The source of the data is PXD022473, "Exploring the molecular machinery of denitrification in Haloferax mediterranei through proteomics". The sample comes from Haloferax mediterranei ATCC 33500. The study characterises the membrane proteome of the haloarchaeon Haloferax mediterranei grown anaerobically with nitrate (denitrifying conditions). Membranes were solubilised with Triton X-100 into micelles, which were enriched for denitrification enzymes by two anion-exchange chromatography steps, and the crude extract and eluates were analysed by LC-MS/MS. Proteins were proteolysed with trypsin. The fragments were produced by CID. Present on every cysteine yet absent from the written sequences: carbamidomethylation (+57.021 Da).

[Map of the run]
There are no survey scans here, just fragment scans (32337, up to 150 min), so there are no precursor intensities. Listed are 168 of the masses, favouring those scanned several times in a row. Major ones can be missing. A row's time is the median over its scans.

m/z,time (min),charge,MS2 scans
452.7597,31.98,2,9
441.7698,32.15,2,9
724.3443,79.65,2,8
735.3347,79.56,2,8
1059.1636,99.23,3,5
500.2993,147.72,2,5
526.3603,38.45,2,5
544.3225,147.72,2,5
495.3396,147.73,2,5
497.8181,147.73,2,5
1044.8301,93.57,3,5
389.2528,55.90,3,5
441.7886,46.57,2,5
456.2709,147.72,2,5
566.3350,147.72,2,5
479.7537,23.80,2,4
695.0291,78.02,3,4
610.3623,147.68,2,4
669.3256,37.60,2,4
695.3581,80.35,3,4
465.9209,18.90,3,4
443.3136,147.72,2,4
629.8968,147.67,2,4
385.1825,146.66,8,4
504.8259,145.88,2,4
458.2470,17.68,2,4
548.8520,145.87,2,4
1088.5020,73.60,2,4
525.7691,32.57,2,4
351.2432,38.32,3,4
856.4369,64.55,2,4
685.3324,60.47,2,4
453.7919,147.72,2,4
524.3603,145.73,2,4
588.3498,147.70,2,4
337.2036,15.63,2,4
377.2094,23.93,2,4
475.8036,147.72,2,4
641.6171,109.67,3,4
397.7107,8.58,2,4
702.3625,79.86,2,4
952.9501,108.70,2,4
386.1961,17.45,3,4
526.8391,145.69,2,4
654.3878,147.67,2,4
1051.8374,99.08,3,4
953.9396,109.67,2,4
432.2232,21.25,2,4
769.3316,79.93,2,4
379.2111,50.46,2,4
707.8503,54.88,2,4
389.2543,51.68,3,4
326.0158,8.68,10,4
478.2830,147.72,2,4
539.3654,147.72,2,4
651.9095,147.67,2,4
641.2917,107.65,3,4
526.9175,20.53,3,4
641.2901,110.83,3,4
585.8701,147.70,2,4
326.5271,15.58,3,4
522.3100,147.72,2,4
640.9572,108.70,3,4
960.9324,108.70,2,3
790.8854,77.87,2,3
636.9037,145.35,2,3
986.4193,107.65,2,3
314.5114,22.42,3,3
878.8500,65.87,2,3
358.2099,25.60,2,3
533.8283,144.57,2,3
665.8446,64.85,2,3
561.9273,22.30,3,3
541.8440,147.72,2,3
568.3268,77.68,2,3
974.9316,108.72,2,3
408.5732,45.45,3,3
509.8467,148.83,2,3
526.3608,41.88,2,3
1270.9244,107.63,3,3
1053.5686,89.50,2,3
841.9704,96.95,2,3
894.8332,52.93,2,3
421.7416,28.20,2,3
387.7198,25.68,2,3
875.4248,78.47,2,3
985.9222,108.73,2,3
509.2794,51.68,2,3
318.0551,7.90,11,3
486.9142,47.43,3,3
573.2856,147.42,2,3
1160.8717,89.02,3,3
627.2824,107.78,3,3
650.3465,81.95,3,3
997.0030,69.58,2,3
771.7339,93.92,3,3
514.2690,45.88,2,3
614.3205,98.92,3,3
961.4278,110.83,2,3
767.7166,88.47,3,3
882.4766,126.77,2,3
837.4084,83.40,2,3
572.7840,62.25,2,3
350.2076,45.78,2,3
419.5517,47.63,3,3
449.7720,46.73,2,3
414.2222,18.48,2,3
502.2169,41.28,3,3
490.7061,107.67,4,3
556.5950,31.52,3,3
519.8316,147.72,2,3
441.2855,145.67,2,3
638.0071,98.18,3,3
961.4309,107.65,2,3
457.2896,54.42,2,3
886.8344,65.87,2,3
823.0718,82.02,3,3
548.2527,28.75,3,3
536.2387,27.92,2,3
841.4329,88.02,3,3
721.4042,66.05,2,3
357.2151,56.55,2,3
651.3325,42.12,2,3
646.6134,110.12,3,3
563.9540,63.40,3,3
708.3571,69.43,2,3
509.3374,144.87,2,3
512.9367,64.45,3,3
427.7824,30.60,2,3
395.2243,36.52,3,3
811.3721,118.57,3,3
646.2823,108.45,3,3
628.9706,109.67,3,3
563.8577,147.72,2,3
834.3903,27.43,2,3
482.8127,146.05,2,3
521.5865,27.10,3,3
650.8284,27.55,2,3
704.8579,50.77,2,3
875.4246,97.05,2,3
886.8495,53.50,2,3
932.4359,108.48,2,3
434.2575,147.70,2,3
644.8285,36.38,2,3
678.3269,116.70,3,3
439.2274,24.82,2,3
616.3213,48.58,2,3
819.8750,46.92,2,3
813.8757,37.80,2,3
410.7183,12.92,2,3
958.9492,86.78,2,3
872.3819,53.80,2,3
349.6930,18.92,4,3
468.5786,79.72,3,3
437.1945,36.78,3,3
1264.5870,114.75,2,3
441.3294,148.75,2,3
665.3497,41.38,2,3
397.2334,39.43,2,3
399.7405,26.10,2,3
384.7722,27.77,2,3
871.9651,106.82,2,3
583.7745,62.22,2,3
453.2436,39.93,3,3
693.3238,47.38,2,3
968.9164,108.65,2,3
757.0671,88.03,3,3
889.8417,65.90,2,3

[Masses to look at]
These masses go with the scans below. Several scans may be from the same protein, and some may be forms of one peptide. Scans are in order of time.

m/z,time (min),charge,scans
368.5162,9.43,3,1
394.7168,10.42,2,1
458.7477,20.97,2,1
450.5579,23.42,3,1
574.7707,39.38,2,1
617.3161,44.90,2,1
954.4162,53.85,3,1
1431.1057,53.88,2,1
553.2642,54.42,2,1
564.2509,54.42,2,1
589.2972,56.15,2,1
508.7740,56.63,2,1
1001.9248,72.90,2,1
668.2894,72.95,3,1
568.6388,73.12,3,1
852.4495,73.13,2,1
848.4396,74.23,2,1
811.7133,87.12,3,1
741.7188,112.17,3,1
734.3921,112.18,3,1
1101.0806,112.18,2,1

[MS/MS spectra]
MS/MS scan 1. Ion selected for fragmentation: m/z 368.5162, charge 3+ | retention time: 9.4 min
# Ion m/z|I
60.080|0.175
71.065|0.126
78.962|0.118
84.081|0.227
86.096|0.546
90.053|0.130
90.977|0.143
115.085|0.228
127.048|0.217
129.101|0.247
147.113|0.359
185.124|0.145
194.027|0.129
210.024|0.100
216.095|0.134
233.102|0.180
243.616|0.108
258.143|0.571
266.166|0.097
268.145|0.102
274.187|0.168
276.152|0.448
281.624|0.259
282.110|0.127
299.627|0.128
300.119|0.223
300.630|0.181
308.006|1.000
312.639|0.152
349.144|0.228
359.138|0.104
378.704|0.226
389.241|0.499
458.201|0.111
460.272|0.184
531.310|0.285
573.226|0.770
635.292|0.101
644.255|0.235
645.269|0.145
Peptide candidates: {"ERGDDAALEK": "high, 99%"}
From: DUF106 domain-containing protein (HFX_2509, I3R7I1)
Fragment annotation: 84.081: imm K-NH3; 86.096: imm L/I; 129.101: y1-H2O; 147.113: y1; 258.143: y2-H2O; 268.145: b2-H2O; 276.152: y2; 349.144: b7-H2O^2+; 389.241: y3; 458.201: b4; 460.272: y4; 531.310: y5; 573.226: b5; 644.255: b6

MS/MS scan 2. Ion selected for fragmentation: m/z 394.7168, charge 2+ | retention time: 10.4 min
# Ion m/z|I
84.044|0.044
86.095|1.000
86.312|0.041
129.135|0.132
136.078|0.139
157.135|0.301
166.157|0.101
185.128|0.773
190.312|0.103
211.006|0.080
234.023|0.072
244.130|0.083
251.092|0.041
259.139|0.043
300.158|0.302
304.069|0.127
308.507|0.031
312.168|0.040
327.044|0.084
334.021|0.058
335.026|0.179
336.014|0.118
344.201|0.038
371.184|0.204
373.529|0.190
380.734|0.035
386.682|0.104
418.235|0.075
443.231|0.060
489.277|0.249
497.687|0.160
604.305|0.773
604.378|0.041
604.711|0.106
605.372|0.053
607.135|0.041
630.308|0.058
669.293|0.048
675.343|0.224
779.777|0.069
Peptide candidates: {"LADAAATR": "fairly high, 95%"}
From: DUF106 domain-containing protein (HFX_2509, I3R7I1)
Fragment annotation: 86.095: imm L/I; 157.135: a2; 185.128: b2; 244.130: internal AAT; 259.139: y2-NH3; 300.158: b3; 418.235: y4; 489.277: y5; 604.305: y6; 675.343: y7

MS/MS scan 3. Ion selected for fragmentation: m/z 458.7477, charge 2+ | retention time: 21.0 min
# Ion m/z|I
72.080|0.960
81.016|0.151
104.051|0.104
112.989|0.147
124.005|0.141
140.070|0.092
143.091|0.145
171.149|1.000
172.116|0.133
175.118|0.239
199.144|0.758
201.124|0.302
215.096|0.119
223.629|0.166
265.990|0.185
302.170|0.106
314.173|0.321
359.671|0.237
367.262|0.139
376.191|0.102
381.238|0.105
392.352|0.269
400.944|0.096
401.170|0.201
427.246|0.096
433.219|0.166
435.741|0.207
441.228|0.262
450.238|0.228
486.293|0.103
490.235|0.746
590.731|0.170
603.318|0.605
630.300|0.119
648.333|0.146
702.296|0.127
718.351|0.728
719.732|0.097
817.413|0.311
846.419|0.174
Peptide candidates: {"VVDIGGGSGR": "high, 99%"}
From: Menaquinone biosynthesis methyltransferase UbiE (ubiE, I3R8H9)
Fragment annotation: 72.080: imm V; 171.149: a2; 175.118: y1; 199.144: b2; 302.170: y7^2+; 314.173: b3; 359.671: y8^2+; 376.191: y4; 433.219: y5; 450.238: precursor-NH3^2+; 490.235: y6; 603.318: y7; 718.351: y8; 817.413: y9

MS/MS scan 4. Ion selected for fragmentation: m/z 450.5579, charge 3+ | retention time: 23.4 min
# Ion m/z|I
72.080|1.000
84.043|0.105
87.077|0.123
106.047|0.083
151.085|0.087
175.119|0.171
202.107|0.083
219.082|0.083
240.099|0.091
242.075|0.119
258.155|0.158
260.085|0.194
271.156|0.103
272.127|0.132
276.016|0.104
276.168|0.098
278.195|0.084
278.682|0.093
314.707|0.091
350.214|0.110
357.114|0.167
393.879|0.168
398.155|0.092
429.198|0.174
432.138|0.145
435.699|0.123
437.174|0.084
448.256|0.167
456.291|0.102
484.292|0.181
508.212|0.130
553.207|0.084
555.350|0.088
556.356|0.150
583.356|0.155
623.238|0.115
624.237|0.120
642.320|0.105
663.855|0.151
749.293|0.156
Peptide candidates: {"VRDLVGSDADM(ox)R": "fairly high, 90%"}
From: DUF106 domain-containing protein (HFX_2509, I3R7I1)
Fragment annotation: 72.080: imm V; 175.119: y1; 242.075: internal GSD-H2O; 258.155: y2-CH4SO; 260.085: internal GSD; 437.174: y3; 456.291: a4; 484.292: b4; 508.212: y4; 583.356: b5; 623.238: y5; 749.293: y7-H2O

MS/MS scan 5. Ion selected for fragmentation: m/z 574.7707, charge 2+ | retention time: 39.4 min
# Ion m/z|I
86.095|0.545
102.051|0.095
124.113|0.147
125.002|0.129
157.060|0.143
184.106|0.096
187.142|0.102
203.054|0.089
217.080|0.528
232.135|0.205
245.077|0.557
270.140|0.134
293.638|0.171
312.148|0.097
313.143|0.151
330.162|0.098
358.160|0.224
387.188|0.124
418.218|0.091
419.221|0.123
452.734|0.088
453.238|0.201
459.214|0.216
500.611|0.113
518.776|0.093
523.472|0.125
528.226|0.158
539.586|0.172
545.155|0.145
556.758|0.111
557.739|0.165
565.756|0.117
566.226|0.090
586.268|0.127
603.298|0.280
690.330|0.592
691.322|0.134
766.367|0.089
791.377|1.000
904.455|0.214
Peptide candidates: {"DELTSGQWGR": "high, 99%"}
From: DUF106 domain-containing protein (HFX_2509, I3R7I1)
Fragment annotation: 86.095: imm L/I; 217.080: a2; 245.077: b2; 293.638: y5-NH3^2+; 330.162: a3; 358.160: b3; 387.188: y7-H2O^2+; 418.218: y3; 452.734: y8^2+; 528.226: b5-H2O; 586.268: y5-NH3; 603.298: y5; 690.330: y6; 791.377: y7; 904.455: y8

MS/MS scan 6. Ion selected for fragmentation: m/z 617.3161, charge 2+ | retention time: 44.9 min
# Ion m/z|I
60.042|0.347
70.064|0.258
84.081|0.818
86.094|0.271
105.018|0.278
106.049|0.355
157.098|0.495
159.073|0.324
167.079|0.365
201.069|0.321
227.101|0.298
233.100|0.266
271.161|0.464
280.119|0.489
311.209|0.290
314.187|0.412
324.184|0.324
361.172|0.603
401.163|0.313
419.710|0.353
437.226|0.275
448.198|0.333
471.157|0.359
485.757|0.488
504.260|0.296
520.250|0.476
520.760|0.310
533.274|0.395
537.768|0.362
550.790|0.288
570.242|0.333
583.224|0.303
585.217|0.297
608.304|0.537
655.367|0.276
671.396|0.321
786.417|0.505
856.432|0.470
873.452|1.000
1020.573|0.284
Peptide candidates: {"KALNIDMSPSAS": "fairly high, 90%"}
From: DUF106 domain-containing protein (HFX_2509, I3R7I1)
Fragment annotation: 70.064: imm P; 84.081: imm K-NH3; 86.094: imm L/I; 106.049: y1; 361.172: y4; 437.226: b8^2+; 448.198: y5; 485.757: b9^2+; 520.760: b10-NH3^2+; 608.304: precursor-H2O^2+; 655.367: b6; 786.417: b7; 856.432: b8-NH3; 873.452: b8

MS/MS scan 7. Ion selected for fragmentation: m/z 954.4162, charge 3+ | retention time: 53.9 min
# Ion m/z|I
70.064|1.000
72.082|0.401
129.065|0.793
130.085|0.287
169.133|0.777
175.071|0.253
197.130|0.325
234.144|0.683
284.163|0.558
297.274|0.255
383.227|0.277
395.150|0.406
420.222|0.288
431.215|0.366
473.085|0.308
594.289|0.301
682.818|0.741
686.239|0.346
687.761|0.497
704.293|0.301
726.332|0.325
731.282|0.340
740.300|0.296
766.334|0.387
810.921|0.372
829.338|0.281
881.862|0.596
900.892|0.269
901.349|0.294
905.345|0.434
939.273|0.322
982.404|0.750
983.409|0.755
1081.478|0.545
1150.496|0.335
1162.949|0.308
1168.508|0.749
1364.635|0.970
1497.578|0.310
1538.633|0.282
Peptide candidates: {"AGLEDDESSTGSSSSSPVSVDTGDSSWSK": "fairly high, 90%"}
From: DUF106 domain-containing protein (HFX_2509, I3R7I1)
Fragment annotation: 70.064: imm P; 72.082: imm V; 129.065: b2; 130.085: y1-NH3; 169.133: internal PV-CO; 175.071: internal SS; 197.130: internal PV; 234.144: y2; 383.227: internal PVSV; 420.222: y3; 594.289: y5; 682.818: y13^2+; 726.332: y14^2+; 766.334: y7; 982.404: y9; 983.409: y9 13C; 1081.478: y10; 1150.496: y11-H2O; 1168.508: y11; 1364.635: y13; 1497.578: b16

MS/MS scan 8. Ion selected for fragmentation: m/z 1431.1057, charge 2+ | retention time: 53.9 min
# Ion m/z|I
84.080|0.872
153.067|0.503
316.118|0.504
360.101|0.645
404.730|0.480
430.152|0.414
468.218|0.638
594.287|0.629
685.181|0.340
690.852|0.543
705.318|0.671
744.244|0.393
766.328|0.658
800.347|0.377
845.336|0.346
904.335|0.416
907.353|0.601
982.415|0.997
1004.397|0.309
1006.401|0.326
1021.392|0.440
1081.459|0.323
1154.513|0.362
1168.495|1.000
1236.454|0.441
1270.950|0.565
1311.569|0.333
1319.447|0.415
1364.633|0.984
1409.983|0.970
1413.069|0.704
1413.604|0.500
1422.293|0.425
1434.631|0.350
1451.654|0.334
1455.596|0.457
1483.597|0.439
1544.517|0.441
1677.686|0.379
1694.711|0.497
Same neutral mass as scan 7, at another charge and at about the same time. Recurring here: that scan's y5, y7, y9, y10, y11 and y13.
Peptide candidates: {"AGLEDDESSTGSSSSSPVSVDTGDSSWSK": "fairly high, 90%"}
From: DUF106 domain-containing protein (HFX_2509, I3R7I1)
Fragment annotation: 84.080: imm K-NH3; 360.101: internal EDD; 594.287: y5; 766.328: y7; 904.335: b9; 982.415: y9; 1081.459: y10; 1168.495: y11; 1236.454: b13; 1364.633: y13; 1434.631: y14-NH3; 1451.654: y14; 1694.711: y17-H2O

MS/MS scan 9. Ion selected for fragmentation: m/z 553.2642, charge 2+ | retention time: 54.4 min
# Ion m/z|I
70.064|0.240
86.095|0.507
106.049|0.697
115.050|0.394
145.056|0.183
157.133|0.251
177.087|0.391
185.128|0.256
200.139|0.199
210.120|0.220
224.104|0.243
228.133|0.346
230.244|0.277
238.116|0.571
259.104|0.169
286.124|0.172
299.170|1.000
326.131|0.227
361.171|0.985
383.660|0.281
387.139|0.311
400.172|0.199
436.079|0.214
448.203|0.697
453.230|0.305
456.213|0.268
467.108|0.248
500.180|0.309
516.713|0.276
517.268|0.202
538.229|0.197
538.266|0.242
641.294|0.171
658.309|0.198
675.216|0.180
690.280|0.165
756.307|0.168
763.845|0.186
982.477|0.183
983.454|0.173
Relative to scan 6, the neutral mass is about 128.10 Da lighter. Recurring here: that scan's y1, y4 and y5.
Peptide candidates: {"ALNIDMSPSAS": "high, 99%"}
From: DUF106 domain-containing protein (HFX_2509, I3R7I1)
Fragment annotation: 70.064: imm P; 86.095: imm L/I; 106.049: y1; 157.133: a2; 177.087: y2; 185.128: b2; 200.139: internal LN-CO; 228.133: internal LN; 299.170: b3; 361.171: y4; 448.203: y5; 641.294: b6-NH3; 983.454: b10-NH3

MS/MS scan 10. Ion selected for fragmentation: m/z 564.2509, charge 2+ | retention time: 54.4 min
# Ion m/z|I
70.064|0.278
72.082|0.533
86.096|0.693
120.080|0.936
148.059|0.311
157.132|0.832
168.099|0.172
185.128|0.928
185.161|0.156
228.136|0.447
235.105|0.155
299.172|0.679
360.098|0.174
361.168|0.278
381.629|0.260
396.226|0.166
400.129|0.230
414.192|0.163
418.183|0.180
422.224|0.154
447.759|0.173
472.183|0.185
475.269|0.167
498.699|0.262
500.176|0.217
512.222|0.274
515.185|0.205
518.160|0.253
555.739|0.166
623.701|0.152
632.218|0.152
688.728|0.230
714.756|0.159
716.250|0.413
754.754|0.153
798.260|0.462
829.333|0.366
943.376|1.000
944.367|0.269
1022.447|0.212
Relative to scan 9, this peptide measures about 21.97 Da heavier. Recurring here: that scan's b2, b3 and y4.
Peptide candidates: {"ALNIDMSPSAS with a sodium ion in place of a proton (+21.982 Da) (unlocalised)": "fairly high, 90%"}
From: DUF106 domain-containing protein (HFX_2509, I3R7I1)
Fragment annotation: 70.064: imm P; 86.096: imm L/I; 157.132: a2; 185.128: b2; 299.172: b3; 361.168: y4; 555.739: precursor-NH3^2+; 716.250: y7; 829.333: y8; 943.376: y9; 1022.447: b10

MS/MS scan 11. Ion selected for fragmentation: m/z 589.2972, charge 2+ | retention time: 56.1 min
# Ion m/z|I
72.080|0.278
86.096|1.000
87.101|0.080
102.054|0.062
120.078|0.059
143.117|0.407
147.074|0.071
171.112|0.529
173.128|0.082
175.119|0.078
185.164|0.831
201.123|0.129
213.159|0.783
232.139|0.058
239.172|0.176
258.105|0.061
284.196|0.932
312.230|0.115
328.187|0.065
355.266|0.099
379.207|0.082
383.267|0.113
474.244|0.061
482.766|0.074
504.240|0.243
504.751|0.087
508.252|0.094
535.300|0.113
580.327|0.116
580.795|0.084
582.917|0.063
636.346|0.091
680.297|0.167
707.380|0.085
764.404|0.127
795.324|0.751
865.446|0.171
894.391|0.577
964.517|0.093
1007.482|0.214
Peptide candidates: {"GILVDGDEGFR": "high, 99%"}
From: DUF106 domain-containing protein (HFX_2509, I3R7I1)
Fragment annotation: 72.080: imm V; 86.096: imm L/I; 87.101: imm L/I 13C; 102.054: imm E; 120.078: imm F; 143.117: a2; 171.112: b2; 175.119: y1; 185.164: internal LV-CO; 213.159: internal LV; 284.196: b3; 328.187: internal LVD; 355.266: a4; 379.207: y3; 383.267: b4; 504.240: y9^2+; 508.252: y4; 680.297: y6; 795.324: y7; 894.391: y8; 1007.482: y9

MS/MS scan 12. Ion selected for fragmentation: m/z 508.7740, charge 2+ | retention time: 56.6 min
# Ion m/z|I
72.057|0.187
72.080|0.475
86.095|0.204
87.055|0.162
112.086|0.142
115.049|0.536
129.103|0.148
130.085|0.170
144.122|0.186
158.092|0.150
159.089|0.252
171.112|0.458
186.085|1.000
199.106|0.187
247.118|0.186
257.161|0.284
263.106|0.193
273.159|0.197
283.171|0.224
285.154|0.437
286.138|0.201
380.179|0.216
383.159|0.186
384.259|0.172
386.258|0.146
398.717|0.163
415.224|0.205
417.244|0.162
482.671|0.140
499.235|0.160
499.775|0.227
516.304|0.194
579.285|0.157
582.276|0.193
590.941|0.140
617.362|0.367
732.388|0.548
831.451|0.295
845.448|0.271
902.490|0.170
Peptide candidates: {"(carb)-AAVDTVLER": "fairly high, 90%"}
From: DUF106 domain-containing protein (HFX_2509, I3R7I1)
Fragment annotation: 72.080: imm V; 86.095: imm L/I; 87.055: a1; 112.086: imm R-NH3; 115.049: b1; 158.092: a2; 171.112: internal AV; 186.085: b2; 257.161: a3; 285.154: b3; 286.138: internal AVD; 417.244: y3; 499.775: precursor-H2O^2+; 617.362: y5; 732.388: y6; 831.451: y7; 902.490: y8

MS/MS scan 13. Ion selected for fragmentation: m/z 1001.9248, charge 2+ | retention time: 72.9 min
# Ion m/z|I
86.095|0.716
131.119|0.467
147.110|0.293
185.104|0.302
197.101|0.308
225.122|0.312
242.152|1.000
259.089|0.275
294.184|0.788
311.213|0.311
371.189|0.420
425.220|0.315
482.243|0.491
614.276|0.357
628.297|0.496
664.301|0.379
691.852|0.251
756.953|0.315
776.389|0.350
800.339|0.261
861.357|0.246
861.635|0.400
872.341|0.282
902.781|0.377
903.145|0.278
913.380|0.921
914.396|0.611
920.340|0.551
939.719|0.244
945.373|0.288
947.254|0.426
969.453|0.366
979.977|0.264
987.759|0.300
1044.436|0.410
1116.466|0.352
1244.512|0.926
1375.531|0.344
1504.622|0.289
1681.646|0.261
Peptide candidates: {"IQEEQMEAMGDQMGMFK": "high, 99%"}
From: DUF106 domain-containing protein (HFX_2509, I3R7I1)
Fragment annotation: 86.095: imm L/I; 225.122: b2-NH3; 242.152: b2; 294.184: y2; 371.189: b3; 425.220: y3; 482.243: y4; 628.297: b5; 872.341: y15-H2O^2+; 913.380: y8; 945.373: y16^2+; 1044.436: y9; 1244.512: y11; 1375.531: y12

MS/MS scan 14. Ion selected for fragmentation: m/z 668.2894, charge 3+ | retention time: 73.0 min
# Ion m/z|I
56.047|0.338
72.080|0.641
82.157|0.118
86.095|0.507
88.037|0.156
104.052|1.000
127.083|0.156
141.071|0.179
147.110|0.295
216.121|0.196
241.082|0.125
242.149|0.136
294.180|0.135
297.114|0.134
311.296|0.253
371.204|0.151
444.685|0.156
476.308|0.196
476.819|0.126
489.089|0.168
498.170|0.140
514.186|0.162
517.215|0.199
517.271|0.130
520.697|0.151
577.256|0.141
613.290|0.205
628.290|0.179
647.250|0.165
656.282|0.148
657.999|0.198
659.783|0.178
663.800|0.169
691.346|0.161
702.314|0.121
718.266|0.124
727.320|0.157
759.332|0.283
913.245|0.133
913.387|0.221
Same neutral mass as scan 13, in a different charge state and at about the same time. Recurring here: that scan's b2, b5, y2 and y8.
Peptide candidates: {"IQEEQMEAMGDQMGMFK": "fairly high, 90%"}
From: DUF106 domain-containing protein (HFX_2509, I3R7I1)
Fragment annotation: 86.095: imm L/I; 104.052: imm M; 242.149: b2; 294.180: y2; 628.290: b5; 759.332: b6; 913.387: y8

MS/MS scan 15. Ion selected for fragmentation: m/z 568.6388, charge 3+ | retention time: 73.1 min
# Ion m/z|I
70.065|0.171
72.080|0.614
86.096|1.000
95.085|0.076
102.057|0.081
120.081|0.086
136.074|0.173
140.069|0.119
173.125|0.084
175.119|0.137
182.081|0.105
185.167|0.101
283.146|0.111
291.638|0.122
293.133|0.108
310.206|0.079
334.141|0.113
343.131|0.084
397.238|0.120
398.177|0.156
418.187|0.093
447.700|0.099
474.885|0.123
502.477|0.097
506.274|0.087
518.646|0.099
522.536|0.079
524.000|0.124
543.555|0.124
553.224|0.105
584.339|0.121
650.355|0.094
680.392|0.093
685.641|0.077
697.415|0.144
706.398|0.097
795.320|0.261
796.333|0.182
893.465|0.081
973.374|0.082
Peptide candidates: {"LIEK(carb)GILVDGDEGFR": "very low, 20%", "(carb)-LIEKGILVDGDEGFR": "very low, 20%"}
Localization is not certain.
From: DUF106 domain-containing protein (HFX_2509, I3R7I1), if the peptide is right
Fragment annotation, taking the likeliest candidate: 72.080: imm V; 86.096: imm L/I; 120.081: imm F; 175.119: y1; 334.141: internal EGF; 397.238: b7-NH3^2+; 447.700: y8^2+; 584.339: b5; 680.392: b6-NH3; 697.415: b6; 795.320: y7

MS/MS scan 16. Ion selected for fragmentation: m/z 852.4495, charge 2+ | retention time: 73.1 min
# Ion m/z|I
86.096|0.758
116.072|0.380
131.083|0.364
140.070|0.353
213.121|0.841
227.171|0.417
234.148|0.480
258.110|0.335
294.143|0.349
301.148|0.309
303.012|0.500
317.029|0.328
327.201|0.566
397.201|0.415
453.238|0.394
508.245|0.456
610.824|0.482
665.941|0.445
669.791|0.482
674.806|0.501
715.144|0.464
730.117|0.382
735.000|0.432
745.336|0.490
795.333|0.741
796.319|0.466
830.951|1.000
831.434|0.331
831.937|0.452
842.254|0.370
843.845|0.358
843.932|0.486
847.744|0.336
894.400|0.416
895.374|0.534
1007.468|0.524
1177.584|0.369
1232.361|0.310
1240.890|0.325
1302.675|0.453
Peptide candidates: {"LIEK(carb)GILVDGDEGFR": "low, 40%"}
From: DUF106 domain-containing protein (HFX_2509, I3R7I1), if the peptide is right
Fragment annotation: 86.096: imm L/I; 227.171: b2; 508.245: y4; 795.333: y7; 843.932: precursor-NH3^2+; 894.400: y8; 1007.468: y9; 1177.584: y11

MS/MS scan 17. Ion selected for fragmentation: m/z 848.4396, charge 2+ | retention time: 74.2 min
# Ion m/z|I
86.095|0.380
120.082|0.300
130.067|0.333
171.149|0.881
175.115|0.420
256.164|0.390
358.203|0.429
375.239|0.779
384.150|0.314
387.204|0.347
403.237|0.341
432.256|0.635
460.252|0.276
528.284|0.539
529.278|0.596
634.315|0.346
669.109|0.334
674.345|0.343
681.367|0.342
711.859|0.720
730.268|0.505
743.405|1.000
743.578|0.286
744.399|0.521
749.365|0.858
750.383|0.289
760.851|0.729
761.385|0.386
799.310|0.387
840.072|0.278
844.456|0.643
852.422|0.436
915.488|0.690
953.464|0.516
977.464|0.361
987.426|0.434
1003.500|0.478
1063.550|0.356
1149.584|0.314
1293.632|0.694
Peptide candidates: {"VVGFGSSFATPQELTR": "high, 99%"}
From: Menaquinone biosynthesis methyltransferase UbiE (ubiE, I3R8H9)
Fragment annotation: 86.095: imm L/I; 120.082: imm F; 171.149: a2; 175.115: y1; 256.164: b3; 375.239: a4; 403.237: b4; 432.256: a5; 460.252: b5; 529.278: b6-H2O; 634.315: b7; 711.859: y13-H2O^2+; 743.405: y6; 749.365: y14^2+; 844.456: y7; 852.422: b9; 915.488: y8; 953.464: b10; 1149.584: y10; 1293.632: y12

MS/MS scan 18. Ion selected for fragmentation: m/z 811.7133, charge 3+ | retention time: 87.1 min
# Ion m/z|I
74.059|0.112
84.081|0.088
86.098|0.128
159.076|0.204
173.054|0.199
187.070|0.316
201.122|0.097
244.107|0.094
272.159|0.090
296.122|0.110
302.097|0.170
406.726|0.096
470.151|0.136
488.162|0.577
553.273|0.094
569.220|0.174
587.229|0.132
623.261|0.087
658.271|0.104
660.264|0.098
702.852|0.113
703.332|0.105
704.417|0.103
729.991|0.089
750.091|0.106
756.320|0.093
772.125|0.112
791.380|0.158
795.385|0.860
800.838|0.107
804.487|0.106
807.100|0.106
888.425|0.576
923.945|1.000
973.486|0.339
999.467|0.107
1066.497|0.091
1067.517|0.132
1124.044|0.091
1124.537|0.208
Peptide candidates: {"ADDGEVAWADVRDELTSGQWGR": "fairly high, 90%"}
From: DUF106 domain-containing protein (HFX_2509, I3R7I1)
Fragment annotation: 74.059: imm T; 86.098: imm L/I; 159.076: a2; 173.054: internal DG; 187.070: b2; 244.107: internal WG; 302.097: b3; 470.151: b5-H2O; 488.162: b5; 569.220: b6-H2O; 587.229: b6; 658.271: b7; 756.320: b14-H2O^2+; 791.380: y7; 795.385: y14^2+; 888.425: y15^2+; 923.945: y16^2+; 973.486: y17^2+; 1066.497: y19^2+

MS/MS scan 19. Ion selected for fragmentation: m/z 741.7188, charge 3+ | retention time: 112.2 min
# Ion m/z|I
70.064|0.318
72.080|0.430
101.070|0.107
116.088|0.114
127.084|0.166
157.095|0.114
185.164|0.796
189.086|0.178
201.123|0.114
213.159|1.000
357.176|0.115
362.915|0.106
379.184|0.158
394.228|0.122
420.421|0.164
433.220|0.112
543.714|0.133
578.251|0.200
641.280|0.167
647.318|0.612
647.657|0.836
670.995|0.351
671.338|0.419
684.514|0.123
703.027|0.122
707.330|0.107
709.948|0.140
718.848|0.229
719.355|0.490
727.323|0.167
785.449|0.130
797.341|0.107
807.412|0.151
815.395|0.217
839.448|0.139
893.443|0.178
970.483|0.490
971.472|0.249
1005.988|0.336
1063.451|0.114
Peptide candidates: {"VLAPGGVFAVNEFDPETLLGR + a sodium ion in place of a proton (+21.982 Da) (site open)": "very low, 30%"}
From: Menaquinone biosynthesis methyltransferase UbiE (ubiE, I3R8H9), if the peptide is right
Fragment annotation: 70.064: imm P; 72.080: imm V; 185.164: a2; 213.159: b2; 647.318: y18^3+; 647.657: y18^3+ 13C; 670.995: y19^3+; 785.449: y7; 815.395: y14^2+; 893.443: y16^2+; 970.483: y18^2+; 1005.988: y19^2+

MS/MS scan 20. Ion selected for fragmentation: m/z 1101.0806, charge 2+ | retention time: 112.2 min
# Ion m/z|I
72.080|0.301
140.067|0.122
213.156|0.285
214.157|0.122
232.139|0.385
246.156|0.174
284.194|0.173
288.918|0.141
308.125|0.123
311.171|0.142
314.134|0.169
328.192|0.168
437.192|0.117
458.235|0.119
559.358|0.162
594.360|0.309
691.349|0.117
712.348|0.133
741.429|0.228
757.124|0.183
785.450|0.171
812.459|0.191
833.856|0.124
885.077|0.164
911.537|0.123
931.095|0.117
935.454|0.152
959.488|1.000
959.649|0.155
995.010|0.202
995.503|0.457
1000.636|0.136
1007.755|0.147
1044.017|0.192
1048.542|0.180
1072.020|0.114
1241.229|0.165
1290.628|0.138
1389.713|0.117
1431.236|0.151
Peptide candidates: {"VLAPGGVFAVNEFDPETLLGR": "fairly high, 90%"}
From: Menaquinone biosynthesis methyltransferase UbiE (ubiE, I3R8H9)
Fragment annotation: 72.080: imm V; 213.156: b2; 232.139: y2; 284.194: b3; 311.171: internal PGGV; 328.192: y3-NH3; 458.235: internal PGGVF; 559.358: y5; 594.360: b7; 741.429: b8; 785.450: y7; 812.459: b9; 911.537: b10; 959.488: y18^2+; 995.010: y19^2+; 995.503: y19^2+ 13C; 1290.628: y11; 1389.713: y12

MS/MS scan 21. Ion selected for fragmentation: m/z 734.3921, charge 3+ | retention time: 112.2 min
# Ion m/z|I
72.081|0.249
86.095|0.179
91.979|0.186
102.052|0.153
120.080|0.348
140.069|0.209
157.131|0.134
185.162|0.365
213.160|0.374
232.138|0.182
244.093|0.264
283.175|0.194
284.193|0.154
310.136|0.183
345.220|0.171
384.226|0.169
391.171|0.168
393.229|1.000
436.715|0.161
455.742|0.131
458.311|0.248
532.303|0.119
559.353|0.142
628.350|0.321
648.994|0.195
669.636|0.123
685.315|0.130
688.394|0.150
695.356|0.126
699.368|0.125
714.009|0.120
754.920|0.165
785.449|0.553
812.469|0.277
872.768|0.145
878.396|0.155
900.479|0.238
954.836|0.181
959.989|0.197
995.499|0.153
The same neutral mass as scan 20, at another charge and at about the same time. Recurring here: that scan's b2, b3, b9, y2, y5 and y7.
Peptide candidates: {"VLAPGGVFAVNEFDPETLLGR": "high, 99%"}
From: Menaquinone biosynthesis methyltransferase UbiE (ubiE, I3R8H9)
Fragment annotation: 72.081: imm V; 86.095: imm L/I; 120.080: imm F; 185.162: a2; 213.160: b2; 232.138: y2; 244.093: internal NE; 284.193: b3; 345.220: y3; 384.226: y7-H2O^2+; 393.229: y7^2+; 458.311: y4; 559.353: y5; 688.394: y6; 695.356: y12^2+; 785.449: y7; 812.469: b9; 900.479: y8

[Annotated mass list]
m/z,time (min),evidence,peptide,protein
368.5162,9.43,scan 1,ERGDDAALEK,DUF106 domain-containing protein (I3R7I1)
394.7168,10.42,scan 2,LADAAATR,DUF106 domain-containing protein (I3R7I1)
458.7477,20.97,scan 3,VVDIGGGSGR,ubiE
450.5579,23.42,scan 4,VRDLVGSDADM(ox)R,DUF106 domain-containing protein (I3R7I1)
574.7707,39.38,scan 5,DELTSGQWGR,DUF106 domain-containing protein (I3R7I1)
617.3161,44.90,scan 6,KALNIDMSPSAS,DUF106 domain-containing protein (I3R7I1)
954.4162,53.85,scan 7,AGLEDDESSTGSSSSSPVSVDTGDSSWSK,DUF106 domain-containing protein (I3R7I1)
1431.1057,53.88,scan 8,AGLEDDESSTGSSSSSPVSVDTGDSSWSK,DUF106 domain-containing protein (I3R7I1)
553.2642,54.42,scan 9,ALNIDMSPSAS,DUF106 domain-containing protein (I3R7I1)
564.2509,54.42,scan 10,"ALNIDMSPSAS plus a sodium ion in place of a proton (+21.982 Da), site not determined",DUF106 domain-containing protein (I3R7I1)
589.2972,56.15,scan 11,GILVDGDEGFR,DUF106 domain-containing protein (I3R7I1)
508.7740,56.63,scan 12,(carb)-AAVDTVLER,DUF106 domain-containing protein (I3R7I1)
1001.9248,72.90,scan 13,IQEEQMEAMGDQMGMFK,DUF106 domain-containing protein (I3R7I1)
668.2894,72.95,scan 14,IQEEQMEAMGDQMGMFK,DUF106 domain-containing protein (I3R7I1)
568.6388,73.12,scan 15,LIEK(carb)GILVDGDEGFR (only a guess),"DUF106 domain-containing protein (I3R7I1), if the peptide is right"
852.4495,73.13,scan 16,LIEK(carb)GILVDGDEGFR (only a guess),"DUF106 domain-containing protein (I3R7I1), if the peptide is right"
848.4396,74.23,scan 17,VVGFGSSFATPQELTR,ubiE
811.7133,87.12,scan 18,ADDGEVAWADVRDELTSGQWGR,DUF106 domain-containing protein (I3R7I1)
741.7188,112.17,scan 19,VLAPGGVFAVNEFDPETLLGR with a sodium ion in place of a proton (+21.982 Da); the site is not settled (only a guess),"ubiE, if the peptide is right"
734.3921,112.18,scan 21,VLAPGGVFAVNEFDPETLLGR,ubiE
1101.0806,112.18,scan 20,VLAPGGVFAVNEFDPETLLGR,ubiE

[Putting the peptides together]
- Scans 1, 2, 4, 5, 6, 7, 8, 9, 10, 11, 12, 13, 14 and 18: 11 peptides of DUF106 domain-containing protein (HFX_2509, I3R7I1). These scans cover residues 8-50, 55-102, 191-217 and 294-305 of its 305 residues. Scans 15 and 16 may belong here too.
- Scans 3, 17, 20 and 21: 3 peptides of Menaquinone biosynthesis methyltransferase UbiE (ubiE, I3R8H9). These scans cover residues 43-52, 122-142 and 150-165 of its 193 residues. Scan 19 may belong here too.